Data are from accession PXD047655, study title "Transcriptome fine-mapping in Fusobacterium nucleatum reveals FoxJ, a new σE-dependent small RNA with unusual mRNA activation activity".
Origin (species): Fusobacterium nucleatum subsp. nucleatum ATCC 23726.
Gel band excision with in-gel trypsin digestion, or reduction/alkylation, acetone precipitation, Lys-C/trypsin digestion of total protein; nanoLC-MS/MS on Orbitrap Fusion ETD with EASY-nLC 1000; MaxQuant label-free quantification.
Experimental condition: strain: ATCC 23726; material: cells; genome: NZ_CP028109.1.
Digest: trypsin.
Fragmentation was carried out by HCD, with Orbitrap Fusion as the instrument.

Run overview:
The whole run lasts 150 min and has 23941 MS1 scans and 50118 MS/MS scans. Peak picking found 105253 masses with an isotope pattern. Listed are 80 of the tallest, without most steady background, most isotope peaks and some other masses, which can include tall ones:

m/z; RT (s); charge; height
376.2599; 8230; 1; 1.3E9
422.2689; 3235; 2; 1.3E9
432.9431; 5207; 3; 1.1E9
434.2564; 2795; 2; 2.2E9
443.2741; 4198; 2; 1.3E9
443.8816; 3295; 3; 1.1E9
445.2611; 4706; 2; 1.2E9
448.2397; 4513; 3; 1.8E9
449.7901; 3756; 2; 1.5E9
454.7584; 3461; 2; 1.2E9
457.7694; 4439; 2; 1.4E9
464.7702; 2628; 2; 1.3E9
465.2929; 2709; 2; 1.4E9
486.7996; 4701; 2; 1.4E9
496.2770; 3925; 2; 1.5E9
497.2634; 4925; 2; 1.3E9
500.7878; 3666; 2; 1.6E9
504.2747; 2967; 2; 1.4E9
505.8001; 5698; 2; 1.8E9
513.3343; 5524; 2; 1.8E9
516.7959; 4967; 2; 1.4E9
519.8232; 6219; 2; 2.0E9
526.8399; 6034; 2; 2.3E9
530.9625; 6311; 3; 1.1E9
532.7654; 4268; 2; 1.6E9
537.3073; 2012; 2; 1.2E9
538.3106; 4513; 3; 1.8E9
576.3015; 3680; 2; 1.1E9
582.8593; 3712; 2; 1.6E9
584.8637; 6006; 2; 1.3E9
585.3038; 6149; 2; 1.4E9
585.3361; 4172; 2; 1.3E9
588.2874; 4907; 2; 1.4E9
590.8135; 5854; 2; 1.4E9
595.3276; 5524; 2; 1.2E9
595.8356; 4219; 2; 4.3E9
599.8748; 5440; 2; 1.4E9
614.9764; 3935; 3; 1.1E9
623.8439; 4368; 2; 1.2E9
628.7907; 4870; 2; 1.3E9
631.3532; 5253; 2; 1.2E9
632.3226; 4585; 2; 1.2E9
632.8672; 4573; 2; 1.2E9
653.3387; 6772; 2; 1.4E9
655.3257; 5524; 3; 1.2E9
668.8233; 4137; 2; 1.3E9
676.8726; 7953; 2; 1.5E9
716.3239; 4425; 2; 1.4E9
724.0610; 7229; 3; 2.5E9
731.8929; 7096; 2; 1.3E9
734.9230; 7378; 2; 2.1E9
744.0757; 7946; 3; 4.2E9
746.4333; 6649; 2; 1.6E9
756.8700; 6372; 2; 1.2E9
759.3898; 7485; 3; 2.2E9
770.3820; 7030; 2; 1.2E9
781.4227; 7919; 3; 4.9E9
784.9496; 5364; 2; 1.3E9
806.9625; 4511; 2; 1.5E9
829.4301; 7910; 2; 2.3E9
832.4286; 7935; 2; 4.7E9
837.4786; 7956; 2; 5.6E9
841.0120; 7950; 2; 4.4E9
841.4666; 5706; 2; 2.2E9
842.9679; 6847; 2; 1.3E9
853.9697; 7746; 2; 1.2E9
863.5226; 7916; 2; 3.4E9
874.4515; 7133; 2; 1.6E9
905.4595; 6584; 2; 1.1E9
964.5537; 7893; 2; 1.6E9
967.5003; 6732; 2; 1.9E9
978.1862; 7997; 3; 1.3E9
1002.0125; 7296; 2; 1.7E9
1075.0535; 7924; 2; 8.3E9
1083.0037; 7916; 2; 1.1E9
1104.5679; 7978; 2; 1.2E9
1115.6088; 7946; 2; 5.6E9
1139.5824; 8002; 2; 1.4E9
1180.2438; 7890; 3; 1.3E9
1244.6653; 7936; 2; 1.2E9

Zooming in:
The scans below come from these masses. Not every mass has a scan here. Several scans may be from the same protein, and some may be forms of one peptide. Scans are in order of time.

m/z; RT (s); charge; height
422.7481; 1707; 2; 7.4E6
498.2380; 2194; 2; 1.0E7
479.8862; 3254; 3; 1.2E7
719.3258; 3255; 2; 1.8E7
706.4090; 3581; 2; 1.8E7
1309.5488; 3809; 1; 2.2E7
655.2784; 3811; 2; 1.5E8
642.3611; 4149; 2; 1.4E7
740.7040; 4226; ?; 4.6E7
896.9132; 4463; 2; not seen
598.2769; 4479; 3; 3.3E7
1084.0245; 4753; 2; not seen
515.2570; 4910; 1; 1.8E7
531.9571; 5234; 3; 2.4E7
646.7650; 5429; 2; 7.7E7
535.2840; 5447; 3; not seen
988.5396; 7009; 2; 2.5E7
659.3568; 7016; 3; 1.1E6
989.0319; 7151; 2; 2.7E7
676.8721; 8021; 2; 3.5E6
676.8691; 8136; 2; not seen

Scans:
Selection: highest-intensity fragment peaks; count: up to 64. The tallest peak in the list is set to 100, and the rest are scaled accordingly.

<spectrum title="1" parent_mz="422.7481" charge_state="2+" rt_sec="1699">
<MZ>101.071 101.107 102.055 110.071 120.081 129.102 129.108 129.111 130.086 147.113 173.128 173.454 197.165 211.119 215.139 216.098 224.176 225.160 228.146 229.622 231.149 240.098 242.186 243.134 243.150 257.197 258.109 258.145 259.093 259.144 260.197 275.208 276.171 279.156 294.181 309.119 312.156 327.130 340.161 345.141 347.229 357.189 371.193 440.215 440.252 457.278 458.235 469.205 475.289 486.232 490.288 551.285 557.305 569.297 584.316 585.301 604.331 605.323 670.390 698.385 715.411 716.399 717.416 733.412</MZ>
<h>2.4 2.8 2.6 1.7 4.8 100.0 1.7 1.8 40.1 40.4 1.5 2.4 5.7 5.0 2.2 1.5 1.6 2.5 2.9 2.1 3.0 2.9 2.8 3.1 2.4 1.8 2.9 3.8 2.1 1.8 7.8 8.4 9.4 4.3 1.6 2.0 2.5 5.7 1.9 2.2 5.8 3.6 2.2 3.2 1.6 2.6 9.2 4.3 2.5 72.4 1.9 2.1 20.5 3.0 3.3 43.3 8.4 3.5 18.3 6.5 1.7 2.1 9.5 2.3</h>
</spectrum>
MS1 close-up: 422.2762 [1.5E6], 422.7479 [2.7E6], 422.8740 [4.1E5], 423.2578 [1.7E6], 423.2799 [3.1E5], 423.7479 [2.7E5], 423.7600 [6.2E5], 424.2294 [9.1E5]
Candidates:
1. Q[+0.9840]EARVIK (prob. 0.75)
From: Bacterial extracellular solute-binding protein, family 7 (HMPREF0397_0438, D5RB53), if the peptide is right
Labelled peaks: y1 = 147.113 | y2 = 260.197 | b2 = 259.093 | b4 = 486.232 | b5 = 585.301 | b6 = 698.385 | y1-18 = 129.102 | y1-17 = 130.086 | y2-18 = 242.186 | b4-17 = 469.205 | a1 = 102.055 | a4 = 458.235 | a5 = 557.305 | a6 = 670.390 | AR internal = 228.146 | EAR internal = 357.189 | immonium K = 101.107

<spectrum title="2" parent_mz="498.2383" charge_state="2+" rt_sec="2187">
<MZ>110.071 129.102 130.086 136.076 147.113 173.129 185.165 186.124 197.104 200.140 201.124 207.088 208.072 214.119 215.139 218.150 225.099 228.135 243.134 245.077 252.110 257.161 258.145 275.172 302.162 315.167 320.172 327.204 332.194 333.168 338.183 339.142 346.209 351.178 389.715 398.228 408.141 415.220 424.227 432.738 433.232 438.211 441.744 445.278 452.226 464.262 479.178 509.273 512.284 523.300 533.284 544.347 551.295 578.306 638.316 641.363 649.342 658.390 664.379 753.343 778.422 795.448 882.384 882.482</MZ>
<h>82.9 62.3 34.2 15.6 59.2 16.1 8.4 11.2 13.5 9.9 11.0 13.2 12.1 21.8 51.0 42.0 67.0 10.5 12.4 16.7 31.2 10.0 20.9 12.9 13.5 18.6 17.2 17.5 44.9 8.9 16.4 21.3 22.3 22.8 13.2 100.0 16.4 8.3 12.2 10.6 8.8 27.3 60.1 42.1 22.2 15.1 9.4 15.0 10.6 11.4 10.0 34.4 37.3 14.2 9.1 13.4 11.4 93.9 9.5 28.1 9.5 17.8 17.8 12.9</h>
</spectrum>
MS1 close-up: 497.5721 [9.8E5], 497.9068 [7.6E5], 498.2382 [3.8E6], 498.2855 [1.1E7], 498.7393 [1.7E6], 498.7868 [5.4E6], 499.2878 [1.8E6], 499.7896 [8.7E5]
Candidates:
1. LEDEYAQK (prob. 0.99)
From: Bacterial extracellular solute-binding protein, family 7 (HMPREF0397_0438, D5RB53)
Labelled peaks: y1 = 147.113 | y2 = 275.172 | y3 = 346.209 | y4 = 509.273 | y5 = 638.316 | y6 = 753.343 | y7 = 882.384 | b2 = 243.134 | y1-18 = 129.102 | y1-17 = 130.086 | y2-18 = 257.161 | y2-17 = 258.145 | a2 = 215.139 | immonium Y = 136.076
Apparently also in the isolation window: ISHNVLNAK (2+, m/z 498.29): b2 = 201.124 | y2 = 218.150 | y3 = 332.194 | b3 = 338.183 | y4 = 445.278 | b4 = 452.226 | y5 = 544.347 | b5 = 551.295 | y6 = 658.390 | b6 = 664.379 | b7 = 778.422 | y7 = 795.448 | y8 = 882.482

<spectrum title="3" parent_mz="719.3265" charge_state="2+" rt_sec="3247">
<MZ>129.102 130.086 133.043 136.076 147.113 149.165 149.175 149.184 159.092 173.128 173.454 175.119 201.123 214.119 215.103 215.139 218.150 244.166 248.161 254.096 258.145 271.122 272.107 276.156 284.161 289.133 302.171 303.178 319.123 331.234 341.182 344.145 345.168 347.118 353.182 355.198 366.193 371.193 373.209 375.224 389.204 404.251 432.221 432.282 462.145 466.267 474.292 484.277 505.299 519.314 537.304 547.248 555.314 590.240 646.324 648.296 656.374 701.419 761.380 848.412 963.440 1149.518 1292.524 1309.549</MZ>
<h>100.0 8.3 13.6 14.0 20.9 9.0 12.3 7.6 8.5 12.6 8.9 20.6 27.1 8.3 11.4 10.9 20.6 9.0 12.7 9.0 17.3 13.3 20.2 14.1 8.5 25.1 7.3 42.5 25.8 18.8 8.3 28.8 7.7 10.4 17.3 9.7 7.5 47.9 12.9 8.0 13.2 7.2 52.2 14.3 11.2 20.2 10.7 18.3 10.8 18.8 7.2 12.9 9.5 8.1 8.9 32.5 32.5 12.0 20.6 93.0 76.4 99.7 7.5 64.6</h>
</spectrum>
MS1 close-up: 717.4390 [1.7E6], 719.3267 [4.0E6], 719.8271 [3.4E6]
Candidates:
1. KC[+57.0215]WDSLTDEQR (prob. 0.99)
From: Bacterial extracellular solute-binding protein, family 7 (HMPREF0397_0438, D5RB53)
Labelled peaks: y1 = 175.119 | y2 = 303.178 | y3 = 432.221 | y4 = 547.248 | y5 = 648.296 | y6 = 761.380 | y7 = 848.412 | y8 = 963.440 | y9 = 1149.518 | y10 = 1309.549 | b2 = 289.133 | b4 = 590.240 | y10-17 = 1292.524 | b2-18 = 271.122 | b2-17 = 272.107 | SL-28 internal = 173.128 | SL internal = 201.123 | LT internal = 215.139 | SLT-18 internal = 284.161 | SLT internal = 302.171 | C[+57.0215]W-28 internal = 319.123 | C[+57.0215]W internal = 347.118 | C[+57.0215]WD internal = 462.145 | immonium C(cam) = 133.043 | immonium W = 159.092

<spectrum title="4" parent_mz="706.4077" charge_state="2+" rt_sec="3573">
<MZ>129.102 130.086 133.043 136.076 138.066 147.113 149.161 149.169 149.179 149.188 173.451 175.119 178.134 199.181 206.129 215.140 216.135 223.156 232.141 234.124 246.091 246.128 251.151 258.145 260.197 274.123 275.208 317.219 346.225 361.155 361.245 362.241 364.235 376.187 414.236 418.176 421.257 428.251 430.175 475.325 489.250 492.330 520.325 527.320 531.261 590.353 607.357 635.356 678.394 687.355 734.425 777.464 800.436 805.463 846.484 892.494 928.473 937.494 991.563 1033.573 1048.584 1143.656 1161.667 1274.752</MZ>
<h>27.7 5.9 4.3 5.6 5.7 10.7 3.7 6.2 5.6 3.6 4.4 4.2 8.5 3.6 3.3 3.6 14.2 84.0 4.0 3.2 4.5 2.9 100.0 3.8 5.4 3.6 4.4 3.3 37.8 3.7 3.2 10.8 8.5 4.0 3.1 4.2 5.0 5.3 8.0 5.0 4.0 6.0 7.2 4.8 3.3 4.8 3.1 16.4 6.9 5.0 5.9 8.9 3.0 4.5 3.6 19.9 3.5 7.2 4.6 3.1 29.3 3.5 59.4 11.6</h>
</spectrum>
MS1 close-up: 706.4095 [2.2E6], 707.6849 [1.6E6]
Candidates:
1. HLLGVSAVC[+57.0215]ISKK (prob. 0.99)
From: Bacterial extracellular solute-binding protein, family 7 (HMPREF0397_0438, D5RB53)
Labelled peaks: y1 = 147.113 | y2 = 275.208 | y3 = 362.241 | y4 = 475.325 | y5 = 635.356 | y6 = 734.425 | y7 = 805.463 | y8 = 892.494 | y9 = 991.563 | y10 = 1048.584 | y11 = 1161.667 | y12 = 1274.752 | b2 = 251.151 | b3 = 364.235 | b4 = 421.257 | b5 = 520.325 | b6 = 607.357 | b7 = 678.394 | b8 = 777.464 | b9 = 937.494 | y1-18 = 129.102 | y1-17 = 130.086 | y11-18 = 1143.656 | b3-18 = 346.225 | a2 = 223.156 | a5 = 492.330 | SK internal = 216.135 | C[+57.0215]I-28 internal = 246.128 | VSA internal = 258.145 | C[+57.0215]I internal = 274.123 | C[+57.0215]IS internal = 361.155 | SAVC[+57.0215] internal = 418.176 | C[+57.0215]ISK internal = 489.250 | immonium C(cam) = 133.043

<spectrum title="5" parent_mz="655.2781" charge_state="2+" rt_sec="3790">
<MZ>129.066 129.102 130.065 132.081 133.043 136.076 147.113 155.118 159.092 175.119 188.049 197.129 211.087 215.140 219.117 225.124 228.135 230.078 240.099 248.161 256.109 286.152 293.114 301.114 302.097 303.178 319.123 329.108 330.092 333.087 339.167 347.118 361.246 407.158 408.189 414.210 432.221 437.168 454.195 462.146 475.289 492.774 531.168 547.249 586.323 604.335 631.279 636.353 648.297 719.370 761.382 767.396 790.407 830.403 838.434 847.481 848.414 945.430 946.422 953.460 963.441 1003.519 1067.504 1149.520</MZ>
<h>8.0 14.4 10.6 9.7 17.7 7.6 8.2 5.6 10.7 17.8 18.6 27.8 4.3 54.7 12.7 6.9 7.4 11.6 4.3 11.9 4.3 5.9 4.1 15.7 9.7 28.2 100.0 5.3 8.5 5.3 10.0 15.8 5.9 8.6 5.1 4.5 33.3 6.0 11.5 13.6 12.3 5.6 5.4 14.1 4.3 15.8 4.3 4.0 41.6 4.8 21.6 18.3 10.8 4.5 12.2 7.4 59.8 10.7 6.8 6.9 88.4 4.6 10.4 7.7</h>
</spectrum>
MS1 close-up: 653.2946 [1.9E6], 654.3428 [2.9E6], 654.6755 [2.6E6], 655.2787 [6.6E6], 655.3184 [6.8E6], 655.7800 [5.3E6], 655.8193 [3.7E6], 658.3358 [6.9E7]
Compared with scan 3, the neutral mass is about 128.10 Da lighter. Shared peaks include scan 3's y2, y3, y4, y5, y6, y7, y8 and y9. Moved by the same mass: that scan's b4 to 462.146 (b3 here).
Candidates:
1. C[+57.0215]WDSLTDEQR (prob. 0.99)
From: Bacterial extracellular solute-binding protein, family 7 (HMPREF0397_0438, D5RB53)
Labelled peaks: y1 = 175.119 | y2 = 303.178 | y3 = 432.221 | y4 = 547.249 | y5 = 648.297 | y6 = 761.382 | y7 = 848.414 | y8 = 963.441 | y9 = 1149.520 | b2 = 347.118 | b3 = 462.146 | y2-17 = 286.152 | y3-18 = 414.210 | y7-18 = 830.403 | y8-18 = 945.430 | y8-17 = 946.422 | b2-18 = 329.108 | b4-18 = 531.168 | a1 = 133.043 | a2 = 319.123 | LT-18 internal = 197.129 | LT internal = 215.140 | immonium W = 159.092
Apparently also in the isolation window: EINDAYENLTK (2+, m/z 655.32): y1 = 147.113 | y2 = 248.161 | y3 = 361.246 | y4 = 475.289 | y5 = 604.335 | y6 = 767.396 | y7 = 838.434 | y8 = 953.460 | y9 = 1067.504

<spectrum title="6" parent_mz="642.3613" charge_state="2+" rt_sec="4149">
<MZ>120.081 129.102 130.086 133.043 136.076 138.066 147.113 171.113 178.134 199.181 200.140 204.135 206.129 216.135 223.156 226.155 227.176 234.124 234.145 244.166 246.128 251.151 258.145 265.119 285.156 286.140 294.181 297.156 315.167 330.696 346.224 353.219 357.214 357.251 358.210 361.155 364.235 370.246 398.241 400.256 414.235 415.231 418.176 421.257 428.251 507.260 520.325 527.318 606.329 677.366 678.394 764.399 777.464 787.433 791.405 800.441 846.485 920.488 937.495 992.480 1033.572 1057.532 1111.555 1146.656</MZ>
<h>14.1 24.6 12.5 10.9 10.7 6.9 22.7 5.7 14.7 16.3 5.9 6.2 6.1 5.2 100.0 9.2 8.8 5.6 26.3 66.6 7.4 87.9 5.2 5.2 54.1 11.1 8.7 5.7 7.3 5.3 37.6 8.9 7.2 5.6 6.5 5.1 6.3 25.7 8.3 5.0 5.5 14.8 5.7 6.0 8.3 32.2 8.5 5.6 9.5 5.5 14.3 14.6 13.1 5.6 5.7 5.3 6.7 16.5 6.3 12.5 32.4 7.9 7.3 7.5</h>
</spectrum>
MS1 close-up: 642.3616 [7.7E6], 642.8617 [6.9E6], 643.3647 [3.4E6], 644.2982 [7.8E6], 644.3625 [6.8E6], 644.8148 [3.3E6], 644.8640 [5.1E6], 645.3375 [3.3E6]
Relative to scan 4, this peptide measures about 128.09 Da lighter. The peaks in common include scan 4's b2, b3, b4, b5, b7, b8, b9 and y1. Moved by the same mass: that scan's y3 to 234.145 (y2 here), y5 to 507.260 (y4 here), y6 to 606.329 (y5 here), y7 to 677.366 (y6 here), y8 to 764.399 (y7 here).
Candidates:
1. HLLGVSAVC[+57.0215]ISK (prob. 0.99)
From: Bacterial extracellular solute-binding protein, family 7 (HMPREF0397_0438, D5RB53)
Labelled peaks: y1 = 147.113 | y2 = 234.145 | y4 = 507.260 | y5 = 606.329 | y6 = 677.366 | y7 = 764.399 | y9 = 920.488 | y10 = 1033.572 | y11 = 1146.656 | b2 = 251.151 | b3 = 364.235 | b4 = 421.257 | b5 = 520.325 | b7 = 678.394 | b8 = 777.464 | b9 = 937.495 | y1-18 = 129.102 | y1-17 = 130.086 | y2-18 = 216.135 | b3-18 = 346.224 | b7-18^2 = 330.696 | a2 = 223.156 | LG internal = 171.113 | LL-28 internal = 199.181 | LL internal = 227.176 | VSA internal = 258.145 | GVSA internal = 315.167 | LGVS internal = 357.214 | C[+57.0215]IS internal = 361.155 | SAVC[+57.0215] internal = 418.176 | immonium C(cam) = 133.043

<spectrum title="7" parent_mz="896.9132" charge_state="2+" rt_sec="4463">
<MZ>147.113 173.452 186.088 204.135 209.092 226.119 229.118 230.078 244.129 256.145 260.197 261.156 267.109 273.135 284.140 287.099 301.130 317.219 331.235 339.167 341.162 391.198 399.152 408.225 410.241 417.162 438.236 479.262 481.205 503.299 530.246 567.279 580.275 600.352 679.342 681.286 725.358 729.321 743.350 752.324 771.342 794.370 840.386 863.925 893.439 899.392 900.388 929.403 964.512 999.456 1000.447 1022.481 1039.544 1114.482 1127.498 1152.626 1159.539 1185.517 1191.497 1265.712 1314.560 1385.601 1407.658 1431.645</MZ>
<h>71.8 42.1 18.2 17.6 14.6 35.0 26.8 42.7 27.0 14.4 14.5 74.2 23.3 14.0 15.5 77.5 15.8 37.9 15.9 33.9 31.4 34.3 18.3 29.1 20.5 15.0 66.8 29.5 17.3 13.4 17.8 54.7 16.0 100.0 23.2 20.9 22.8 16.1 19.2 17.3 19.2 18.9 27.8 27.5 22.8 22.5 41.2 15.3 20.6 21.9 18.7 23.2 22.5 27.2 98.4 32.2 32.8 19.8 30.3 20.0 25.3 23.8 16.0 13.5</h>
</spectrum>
Candidates:
1. DNGVTFHEVDAEAFNK (prob. 0.99)
From: Bacterial extracellular solute-binding protein, family 7 (HMPREF0397_0438, D5RB53)
Labelled peaks: y1 = 147.113 | y2 = 261.156 | y3 = 408.225 | y4 = 479.262 | y6 = 679.342 | y7 = 794.370 | y8 = 893.439 | y9 = 1022.481 | y10 = 1159.539 | y10^2 = 580.275 | y12 = 1407.658 | b2 = 230.078 | b3 = 287.099 | b7 = 771.342 | b8 = 900.388 | b9 = 999.456 | b10 = 1114.482 | b11 = 1185.517 | b12 = 1314.560 | b13 = 1385.601 | y2-17 = 244.129 | y3-17 = 391.198 | a7 = 743.350 | HEVD internal = 481.205
Apparently also in the isolation window: M[+15.9949]RQELDDATDPWGIK (2+, m/z 895.92): y2 = 260.197 | y3 = 317.219 | y4 = 503.299 | y5 = 600.352 | b10 = 1191.497

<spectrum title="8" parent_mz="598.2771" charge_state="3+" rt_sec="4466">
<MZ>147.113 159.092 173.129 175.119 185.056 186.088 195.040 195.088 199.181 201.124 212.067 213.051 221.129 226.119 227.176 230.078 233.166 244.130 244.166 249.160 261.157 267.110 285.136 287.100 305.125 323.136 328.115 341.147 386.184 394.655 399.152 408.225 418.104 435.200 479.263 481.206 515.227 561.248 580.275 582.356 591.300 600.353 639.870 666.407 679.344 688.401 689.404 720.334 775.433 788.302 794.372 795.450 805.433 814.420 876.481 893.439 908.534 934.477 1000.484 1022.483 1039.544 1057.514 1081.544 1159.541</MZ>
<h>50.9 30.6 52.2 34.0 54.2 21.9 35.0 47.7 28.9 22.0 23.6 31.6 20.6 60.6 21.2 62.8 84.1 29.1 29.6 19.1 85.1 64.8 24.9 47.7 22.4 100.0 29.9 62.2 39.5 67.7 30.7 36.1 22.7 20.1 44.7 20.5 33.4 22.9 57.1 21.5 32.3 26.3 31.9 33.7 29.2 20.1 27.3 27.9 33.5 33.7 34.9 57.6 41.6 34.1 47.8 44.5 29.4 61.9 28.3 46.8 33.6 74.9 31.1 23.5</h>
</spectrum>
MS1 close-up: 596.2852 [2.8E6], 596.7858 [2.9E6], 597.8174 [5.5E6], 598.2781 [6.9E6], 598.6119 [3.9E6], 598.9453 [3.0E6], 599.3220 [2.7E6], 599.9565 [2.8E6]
The same neutral mass as scan 7, in a different charge state and at about the same time. The peaks in common include that scan's y3, y4, y6, y7, y8, y9, y10 and y10^2.
Candidates:
1. DNGVTFHEVDAEAFNK (prob. 0.99)
From: Bacterial extracellular solute-binding protein, family 7 (HMPREF0397_0438, D5RB53)
Labelled peaks: y1 = 147.113 | y2 = 261.157 | y3 = 408.225 | y4 = 479.263 | y6 = 679.344 | y7 = 794.372 | y8 = 893.439 | y9 = 1022.483 | y10 = 1159.541 | y10^2 = 580.275 | b2 = 230.078 | b3 = 287.100 | y2-17 = 244.130 | b2-18 = 212.067 | b2-17 = 213.051 | TFH internal = 386.184 | HEVD internal = 481.206 | TFHE internal = 515.227

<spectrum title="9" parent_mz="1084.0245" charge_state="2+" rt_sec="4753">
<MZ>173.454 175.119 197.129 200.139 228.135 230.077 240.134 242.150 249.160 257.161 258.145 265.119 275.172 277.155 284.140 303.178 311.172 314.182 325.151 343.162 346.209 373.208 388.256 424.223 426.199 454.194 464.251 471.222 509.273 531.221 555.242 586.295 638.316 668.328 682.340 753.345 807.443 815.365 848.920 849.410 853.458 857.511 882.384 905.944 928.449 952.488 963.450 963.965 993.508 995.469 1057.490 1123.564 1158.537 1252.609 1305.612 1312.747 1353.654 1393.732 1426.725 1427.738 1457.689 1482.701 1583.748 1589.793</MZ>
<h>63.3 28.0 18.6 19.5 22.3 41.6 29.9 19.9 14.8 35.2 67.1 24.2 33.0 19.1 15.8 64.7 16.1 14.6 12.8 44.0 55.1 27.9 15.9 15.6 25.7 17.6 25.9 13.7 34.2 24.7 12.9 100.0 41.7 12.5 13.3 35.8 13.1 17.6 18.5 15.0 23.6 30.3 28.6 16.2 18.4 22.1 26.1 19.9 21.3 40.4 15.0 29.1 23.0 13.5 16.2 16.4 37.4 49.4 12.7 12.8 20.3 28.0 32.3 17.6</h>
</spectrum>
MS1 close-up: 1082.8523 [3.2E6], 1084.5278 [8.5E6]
Relative to scan 2, this peptide measures about 1171.57 Da heavier. Recurring here: that scan's y2, y3, y4, y5, y6 and y7.
Candidates:
1. GALDNLTETEKLEDEYAQK (prob. 0.99)
From: Bacterial extracellular solute-binding protein, family 7 (HMPREF0397_0438, D5RB53)
Labelled peaks: y2 = 275.172 | y3 = 346.209 | y4 = 509.273 | y5 = 638.316 | y6 = 753.345 | y7 = 882.384 | y8 = 995.469 | y9 = 1123.564 | y10 = 1252.609 | y11 = 1353.654 | y12 = 1482.701 | y13 = 1583.748 | y14^2 = 848.920 | y15^2 = 905.944 | y16^2 = 963.450 | b3 = 242.150 | b5 = 471.222 | y2-18 = 257.161 | y2-17 = 258.145 | b5-17 = 454.194 | b7-17 = 668.328 | LDN internal = 343.162

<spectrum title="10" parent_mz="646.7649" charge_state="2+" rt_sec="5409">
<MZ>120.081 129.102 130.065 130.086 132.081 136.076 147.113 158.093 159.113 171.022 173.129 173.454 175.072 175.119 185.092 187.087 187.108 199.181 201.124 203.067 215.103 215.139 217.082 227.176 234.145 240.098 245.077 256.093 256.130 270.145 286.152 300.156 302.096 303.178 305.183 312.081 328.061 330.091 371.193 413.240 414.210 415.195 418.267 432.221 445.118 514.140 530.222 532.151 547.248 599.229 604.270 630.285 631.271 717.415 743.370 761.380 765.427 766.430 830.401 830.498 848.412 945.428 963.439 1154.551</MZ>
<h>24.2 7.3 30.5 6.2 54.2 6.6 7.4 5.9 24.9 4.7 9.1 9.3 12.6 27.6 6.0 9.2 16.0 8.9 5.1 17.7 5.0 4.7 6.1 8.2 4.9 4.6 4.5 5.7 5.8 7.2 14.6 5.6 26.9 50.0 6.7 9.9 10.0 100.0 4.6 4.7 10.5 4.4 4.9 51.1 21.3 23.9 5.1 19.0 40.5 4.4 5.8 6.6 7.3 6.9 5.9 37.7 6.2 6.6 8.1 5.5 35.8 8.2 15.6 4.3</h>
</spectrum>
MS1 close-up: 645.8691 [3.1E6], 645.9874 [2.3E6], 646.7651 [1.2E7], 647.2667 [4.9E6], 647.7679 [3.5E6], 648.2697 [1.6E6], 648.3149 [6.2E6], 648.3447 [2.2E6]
Relative to scan 5, the neutral mass is about 17.03 Da lighter. Recurring here: that scan's y1, y2, y3, y4, y6, y7 and y8. Shifted by that mass: scan 5's b2 to 330.091, b3 to 445.118.
Candidates:
1. C[+39.9949]WDSLTDEQR (prob. 0.75)
From: Bacterial extracellular solute-binding protein, family 7 (HMPREF0397_0438, D5RB53), if the peptide is right
Labelled peaks: y1 = 175.119 | y2 = 303.178 | y3 = 432.221 | y4 = 547.248 | y6 = 761.380 | y7 = 848.412 | y8 = 963.439 | b2 = 330.091 | b3 = 445.118 | b4 = 532.151 | y1-17 = 158.093 | y2-17 = 286.152 | y3-18 = 414.210 | y3-17 = 415.195 | y4-17 = 530.222 | y5-18 = 630.285 | y5-17 = 631.271 | y6-18 = 743.370 | y7-18 = 830.401 | y8-18 = 945.428 | b2-18 = 312.081 | b4-18 = 514.140 | a2 = 302.096 | SL-28 internal = 173.129 | DS-28 internal = 175.072 | SL internal = 201.124 | DS internal = 203.067 | LT internal = 215.139 | TD internal = 217.082 | DE internal = 245.077

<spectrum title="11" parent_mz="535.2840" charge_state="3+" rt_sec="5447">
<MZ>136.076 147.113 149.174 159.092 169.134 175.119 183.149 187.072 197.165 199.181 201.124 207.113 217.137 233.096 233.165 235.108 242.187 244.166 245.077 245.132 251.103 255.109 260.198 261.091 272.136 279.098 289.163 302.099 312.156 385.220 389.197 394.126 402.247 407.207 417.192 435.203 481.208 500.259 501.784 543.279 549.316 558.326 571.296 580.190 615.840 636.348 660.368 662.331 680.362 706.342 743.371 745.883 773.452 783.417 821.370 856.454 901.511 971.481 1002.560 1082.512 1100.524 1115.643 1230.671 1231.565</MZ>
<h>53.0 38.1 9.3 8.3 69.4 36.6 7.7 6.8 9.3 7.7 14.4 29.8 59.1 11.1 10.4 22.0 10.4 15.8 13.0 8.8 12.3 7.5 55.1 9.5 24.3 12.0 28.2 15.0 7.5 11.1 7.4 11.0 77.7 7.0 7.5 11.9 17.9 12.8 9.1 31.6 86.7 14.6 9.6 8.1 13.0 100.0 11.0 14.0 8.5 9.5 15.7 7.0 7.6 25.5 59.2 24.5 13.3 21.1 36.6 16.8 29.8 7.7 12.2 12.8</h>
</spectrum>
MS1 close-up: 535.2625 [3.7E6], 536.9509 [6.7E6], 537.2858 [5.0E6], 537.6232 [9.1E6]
Candidates:
1. IMEN[+0.9840]LTQIREDIK (prob. 0.99)
From: Bacterial extracellular solute-binding protein, family 7 (HMPREF0397_0438, D5RB53)
Labelled peaks: y1 = 147.113 | y2 = 260.198 | y5 = 660.368 | y6 = 773.452 | y7 = 901.511 | y8 = 1002.560 | y8^2 = 501.784 | y9 = 1115.643 | y9^2 = 558.326 | y10 = 1230.671 | y10^2 = 615.840 | y11^2 = 680.362 | y12^2 = 745.883 | b2 = 245.132 | y2-18 = 242.187 | y9-18^2 = 549.316 | a2 = 217.137

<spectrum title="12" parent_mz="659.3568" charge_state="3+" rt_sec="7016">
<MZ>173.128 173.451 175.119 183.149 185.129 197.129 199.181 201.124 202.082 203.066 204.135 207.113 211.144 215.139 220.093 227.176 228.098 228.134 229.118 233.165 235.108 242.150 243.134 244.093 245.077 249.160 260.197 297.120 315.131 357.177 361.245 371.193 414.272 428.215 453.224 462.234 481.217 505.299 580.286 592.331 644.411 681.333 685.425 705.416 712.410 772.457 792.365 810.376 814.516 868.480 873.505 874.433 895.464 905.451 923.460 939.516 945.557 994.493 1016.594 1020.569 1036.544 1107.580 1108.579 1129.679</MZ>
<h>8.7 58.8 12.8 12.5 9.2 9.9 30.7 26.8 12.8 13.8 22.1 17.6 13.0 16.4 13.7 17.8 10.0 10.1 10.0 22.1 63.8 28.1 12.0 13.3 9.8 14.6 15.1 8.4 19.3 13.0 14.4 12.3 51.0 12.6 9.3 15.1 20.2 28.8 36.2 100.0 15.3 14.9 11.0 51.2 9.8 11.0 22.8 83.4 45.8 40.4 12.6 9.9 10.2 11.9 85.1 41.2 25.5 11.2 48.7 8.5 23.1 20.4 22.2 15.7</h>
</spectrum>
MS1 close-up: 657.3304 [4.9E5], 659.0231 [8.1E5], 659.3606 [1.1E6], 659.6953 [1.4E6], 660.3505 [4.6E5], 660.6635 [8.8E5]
Candidates:
1. TGNAHVTEILAYLSGSTLK at M+1 (prob. 0.90)
From: Ribosome hibernation promoting factor (raiA, D5RD85)
Labelled peaks: y2 = 260.197 | y3 = 361.245 | y5 = 505.299 | y6 = 592.331 | y7 = 705.416 | y8 = 868.480 | y9 = 939.516 | b5 = 481.217 | b6 = 580.286 | b7 = 681.333 | b8 = 810.376 | b9 = 923.460 | b9^2 = 462.234 | b10 = 1036.544 | b11 = 1107.580 | b8-18 = 792.365 | b9-18 = 905.451 | b9-18^2 = 453.224 | a9 = 895.464 | VT-28 internal = 173.128 | LA internal = 185.129 | TL-18 internal = 197.129 | IL-28 internal = 199.181 | VT internal = 201.124 | AY-28 internal = 207.113 | TL internal = 215.139 | IL internal = 227.176 | AY internal = 235.108 | EI internal = 243.134 | b11+i = 1108.579

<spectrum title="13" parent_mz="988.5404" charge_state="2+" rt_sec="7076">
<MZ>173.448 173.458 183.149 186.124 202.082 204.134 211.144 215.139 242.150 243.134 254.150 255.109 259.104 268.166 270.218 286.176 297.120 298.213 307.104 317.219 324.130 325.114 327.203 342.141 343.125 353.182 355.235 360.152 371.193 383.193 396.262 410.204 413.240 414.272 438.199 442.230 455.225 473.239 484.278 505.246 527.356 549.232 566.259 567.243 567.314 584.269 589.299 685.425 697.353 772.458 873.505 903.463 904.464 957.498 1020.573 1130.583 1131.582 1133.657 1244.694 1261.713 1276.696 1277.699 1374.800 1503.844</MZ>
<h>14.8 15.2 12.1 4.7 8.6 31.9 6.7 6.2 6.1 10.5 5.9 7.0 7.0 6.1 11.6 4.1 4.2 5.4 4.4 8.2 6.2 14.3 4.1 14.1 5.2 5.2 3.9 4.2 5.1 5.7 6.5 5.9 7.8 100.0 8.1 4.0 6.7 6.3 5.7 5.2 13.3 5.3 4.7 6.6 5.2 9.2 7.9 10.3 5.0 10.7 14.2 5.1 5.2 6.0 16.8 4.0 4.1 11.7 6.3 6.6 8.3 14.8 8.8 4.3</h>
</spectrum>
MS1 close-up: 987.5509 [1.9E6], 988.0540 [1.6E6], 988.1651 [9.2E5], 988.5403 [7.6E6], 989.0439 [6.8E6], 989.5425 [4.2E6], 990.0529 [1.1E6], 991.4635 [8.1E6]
Candidates:
1. SNGTLELQLFTSGTLPIGK (prob. 0.99)
From: Bacterial extracellular solute-binding protein, family 7 (HMPREF0397_0438, D5RB53)
Labelled peaks: y2 = 204.134 | y3 = 317.219 | y4 = 414.272 | y5 = 527.356 | y7 = 685.425 | y8 = 772.458 | y9 = 873.505 | y10 = 1020.573 | y11 = 1133.657 | y12 = 1261.713 | y13 = 1374.800 | y14 = 1503.844 | b2 = 202.082 | b3 = 259.104 | b4 = 360.152 | b5 = 473.239 | y2-18 = 186.124 | y4-18 = 396.262 | y12-17 = 1244.694 | b4-18 = 342.141 | b4-17 = 343.125 | b5-18 = 455.225 | b6-18 = 584.269 | b7-18 = 697.353 | LP-28 internal = 183.149 | LP internal = 211.144 | TL internal = 215.139 | LQ internal = 242.150 | LE internal = 243.134 | PIG internal = 268.166 | ELQ-18 internal = 353.182 | LQL internal = 355.235 | ELQ internal = 371.193 | LELQ internal = 484.278

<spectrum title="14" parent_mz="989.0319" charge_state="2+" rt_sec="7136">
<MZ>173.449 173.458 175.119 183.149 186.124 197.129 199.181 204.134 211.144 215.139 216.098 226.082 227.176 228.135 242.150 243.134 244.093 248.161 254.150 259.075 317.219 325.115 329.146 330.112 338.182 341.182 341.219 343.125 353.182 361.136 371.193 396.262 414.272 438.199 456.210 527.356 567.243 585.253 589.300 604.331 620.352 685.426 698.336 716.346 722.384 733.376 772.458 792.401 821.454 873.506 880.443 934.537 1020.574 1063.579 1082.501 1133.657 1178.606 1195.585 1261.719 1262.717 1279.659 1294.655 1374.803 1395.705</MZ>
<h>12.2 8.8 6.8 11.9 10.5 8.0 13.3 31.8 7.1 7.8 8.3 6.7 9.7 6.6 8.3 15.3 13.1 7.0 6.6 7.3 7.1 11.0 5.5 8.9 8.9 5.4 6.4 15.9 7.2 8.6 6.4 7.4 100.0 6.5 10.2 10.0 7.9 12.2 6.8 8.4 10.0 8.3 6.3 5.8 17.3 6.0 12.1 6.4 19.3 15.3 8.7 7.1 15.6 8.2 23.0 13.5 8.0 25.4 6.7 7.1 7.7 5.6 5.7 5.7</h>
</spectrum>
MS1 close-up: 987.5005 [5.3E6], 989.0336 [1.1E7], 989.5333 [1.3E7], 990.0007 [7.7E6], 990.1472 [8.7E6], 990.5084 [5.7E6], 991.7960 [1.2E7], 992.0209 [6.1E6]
Relative to scan 13, this peptide measures about 0.98 Da heavier. Shared peaks include that scan's y5, y7, y8, y9, y10, y11, y12 and y13. Shifted by that mass: scan 13's b4 to 361.136.
Candidates:
1. SN[+0.9840]GTLELQLFTSGTLPIGK (prob. 0.95)
From: Bacterial extracellular solute-binding protein, family 7 (HMPREF0397_0438, D5RB53)
Labelled peaks: y2 = 204.134 | y3 = 317.219 | y4 = 414.272 | y5 = 527.356 | y7 = 685.426 | y8 = 772.458 | y9 = 873.506 | y10 = 1020.574 | y11 = 1133.657 | y12 = 1261.719 | y13 = 1374.803 | b4 = 361.136 | b7 = 716.346 | y2-18 = 186.124 | y4-18 = 396.262 | b4-18 = 343.125 | b5-18 = 456.210 | b6-18 = 585.253 | b7-18 = 698.336 | ELQ-18 internal = 353.182 | ELQ internal = 371.193 | y12+i = 1262.717

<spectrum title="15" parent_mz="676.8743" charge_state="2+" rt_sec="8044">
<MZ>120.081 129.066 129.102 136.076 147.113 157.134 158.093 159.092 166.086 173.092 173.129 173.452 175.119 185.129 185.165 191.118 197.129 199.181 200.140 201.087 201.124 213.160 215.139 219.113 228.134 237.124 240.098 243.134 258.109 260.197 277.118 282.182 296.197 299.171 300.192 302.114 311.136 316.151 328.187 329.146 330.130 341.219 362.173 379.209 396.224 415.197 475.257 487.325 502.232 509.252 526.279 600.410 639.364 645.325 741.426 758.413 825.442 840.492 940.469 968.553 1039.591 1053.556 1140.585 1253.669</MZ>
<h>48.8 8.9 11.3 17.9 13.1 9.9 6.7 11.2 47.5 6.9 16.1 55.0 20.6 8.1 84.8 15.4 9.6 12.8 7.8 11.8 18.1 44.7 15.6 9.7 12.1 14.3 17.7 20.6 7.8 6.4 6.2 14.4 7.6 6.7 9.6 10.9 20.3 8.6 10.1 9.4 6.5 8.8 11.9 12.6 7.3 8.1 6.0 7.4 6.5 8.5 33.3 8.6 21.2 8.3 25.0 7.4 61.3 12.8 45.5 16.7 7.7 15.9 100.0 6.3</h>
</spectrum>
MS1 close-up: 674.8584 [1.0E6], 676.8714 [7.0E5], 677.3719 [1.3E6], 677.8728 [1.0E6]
Candidates:
1. VLSLDWLFGFR (prob. 0.99)
From: Bacterial extracellular solute-binding protein, family 7 (HMPREF0397_0438, D5RB53)
Labelled peaks: y1 = 175.119 | y3 = 379.209 | y4 = 526.279 | y5 = 639.364 | y6 = 825.442 | y7 = 940.469 | y8 = 1053.556 | y9 = 1140.585 | y10 = 1253.669 | b2 = 213.160 | b3 = 300.192 | y1-17 = 158.093 | y4-17 = 509.252 | b3-18 = 282.182 | a2 = 185.165 | LS-28 internal = 173.129 | LS internal = 201.124 | DW internal = 302.114 | SLD internal = 316.151 | LDW internal = 415.197 | SLDW internal = 502.232 | immonium F = 120.081 | immonium W = 159.092

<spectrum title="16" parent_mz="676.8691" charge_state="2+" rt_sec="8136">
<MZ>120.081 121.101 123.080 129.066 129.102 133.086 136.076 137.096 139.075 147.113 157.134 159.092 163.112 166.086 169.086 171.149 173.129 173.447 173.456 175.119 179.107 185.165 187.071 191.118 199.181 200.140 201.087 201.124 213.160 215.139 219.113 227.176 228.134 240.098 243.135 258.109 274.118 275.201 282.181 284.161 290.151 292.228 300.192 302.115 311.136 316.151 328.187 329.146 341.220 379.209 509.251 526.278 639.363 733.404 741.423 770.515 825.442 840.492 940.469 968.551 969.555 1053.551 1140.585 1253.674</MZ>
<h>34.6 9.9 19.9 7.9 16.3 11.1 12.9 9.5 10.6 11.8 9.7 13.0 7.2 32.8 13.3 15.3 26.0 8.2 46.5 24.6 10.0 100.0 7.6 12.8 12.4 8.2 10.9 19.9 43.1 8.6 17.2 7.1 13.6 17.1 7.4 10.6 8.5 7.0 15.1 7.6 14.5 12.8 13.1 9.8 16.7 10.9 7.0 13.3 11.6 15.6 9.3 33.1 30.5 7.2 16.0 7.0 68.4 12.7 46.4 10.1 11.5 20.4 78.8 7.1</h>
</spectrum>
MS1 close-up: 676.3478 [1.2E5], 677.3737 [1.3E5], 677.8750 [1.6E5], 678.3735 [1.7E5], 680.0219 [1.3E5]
The same precursor as scan 15, but 2 min later. Shared peaks include that scan's y3, y4, y5, y6, y7, y8, y9 and y10.
Candidates:
1. VLSLDWLFGFR (prob. 0.99)
From: Bacterial extracellular solute-binding protein, family 7 (HMPREF0397_0438, D5RB53)
Labelled peaks: y1 = 175.119 | y3 = 379.209 | y4 = 526.278 | y5 = 639.363 | y6 = 825.442 | y7 = 940.469 | y8 = 1053.551 | y9 = 1140.585 | y10 = 1253.674 | b2 = 213.160 | b3 = 300.192 | y4-17 = 509.251 | b3-18 = 282.181 | a2 = 185.165 | LS-28 internal = 173.129 | LS internal = 201.124 | DW-28 internal = 274.118 | DW internal = 302.115 | SLD internal = 316.151 | immonium F = 120.081 | immonium W = 159.092

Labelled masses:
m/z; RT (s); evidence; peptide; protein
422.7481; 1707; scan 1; Q[+0.9840]EARVIK (uncertain); Bacterial extracellular solute-binding protein, family 7 (D5RB53), if the peptide is right
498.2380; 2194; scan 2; LEDEYAQK; Bacterial extracellular solute-binding protein, family 7 (D5RB53)
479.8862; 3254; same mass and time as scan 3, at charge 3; KC[+57.0215]WDSLTDEQR; Bacterial extracellular solute-binding protein, family 7 (D5RB53)
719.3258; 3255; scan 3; KC[+57.0215]WDSLTDEQR; Bacterial extracellular solute-binding protein, family 7 (D5RB53)
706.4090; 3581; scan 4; HLLGVSAVC[+57.0215]ISKK; Bacterial extracellular solute-binding protein, family 7 (D5RB53)
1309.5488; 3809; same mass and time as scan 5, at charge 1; C[+57.0215]WDSLTDEQR; Bacterial extracellular solute-binding protein, family 7 (D5RB53)
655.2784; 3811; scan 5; C[+57.0215]WDSLTDEQR; Bacterial extracellular solute-binding protein, family 7 (D5RB53)
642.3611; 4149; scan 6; HLLGVSAVC[+57.0215]ISK; Bacterial extracellular solute-binding protein, family 7 (D5RB53)
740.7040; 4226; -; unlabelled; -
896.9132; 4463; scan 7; DNGVTFHEVDAEAFNK; Bacterial extracellular solute-binding protein, family 7 (D5RB53)
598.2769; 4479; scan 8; DNGVTFHEVDAEAFNK; Bacterial extracellular solute-binding protein, family 7 (D5RB53)
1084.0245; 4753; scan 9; GALDNLTETEKLEDEYAQK; Bacterial extracellular solute-binding protein, family 7 (D5RB53)
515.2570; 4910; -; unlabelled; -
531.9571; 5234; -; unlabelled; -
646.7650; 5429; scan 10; C[+39.9949]WDSLTDEQR (uncertain); Bacterial extracellular solute-binding protein, family 7 (D5RB53), if the peptide is right
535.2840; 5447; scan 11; IMEN[+0.9840]LTQIREDIK; Bacterial extracellular solute-binding protein, family 7 (D5RB53)
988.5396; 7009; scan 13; SNGTLELQLFTSGTLPIGK; Bacterial extracellular solute-binding protein, family 7 (D5RB53)
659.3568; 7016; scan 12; TGNAHVTEILAYLSGSTLK at M+1; raiA
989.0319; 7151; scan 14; SN[+0.9840]GTLELQLFTSGTLPIGK; Bacterial extracellular solute-binding protein, family 7 (D5RB53)
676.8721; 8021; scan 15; VLSLDWLFGFR; Bacterial extracellular solute-binding protein, family 7 (D5RB53)
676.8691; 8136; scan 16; VLSLDWLFGFR; Bacterial extracellular solute-binding protein, family 7 (D5RB53)

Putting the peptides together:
- Scans 2, 3, 4, 5, 6, 7, 8, 9, 11, 13, 14, 15 and 16: 10 peptides of Bacterial extracellular solute-binding protein, family 7 (HMPREF0397_0438, D5RB53). These scans cover residues 68-86, 152-162, 244-266, 276-294, 297-312 and 332-344 of its 347 residues. Scans 1 and 10 may belong here too.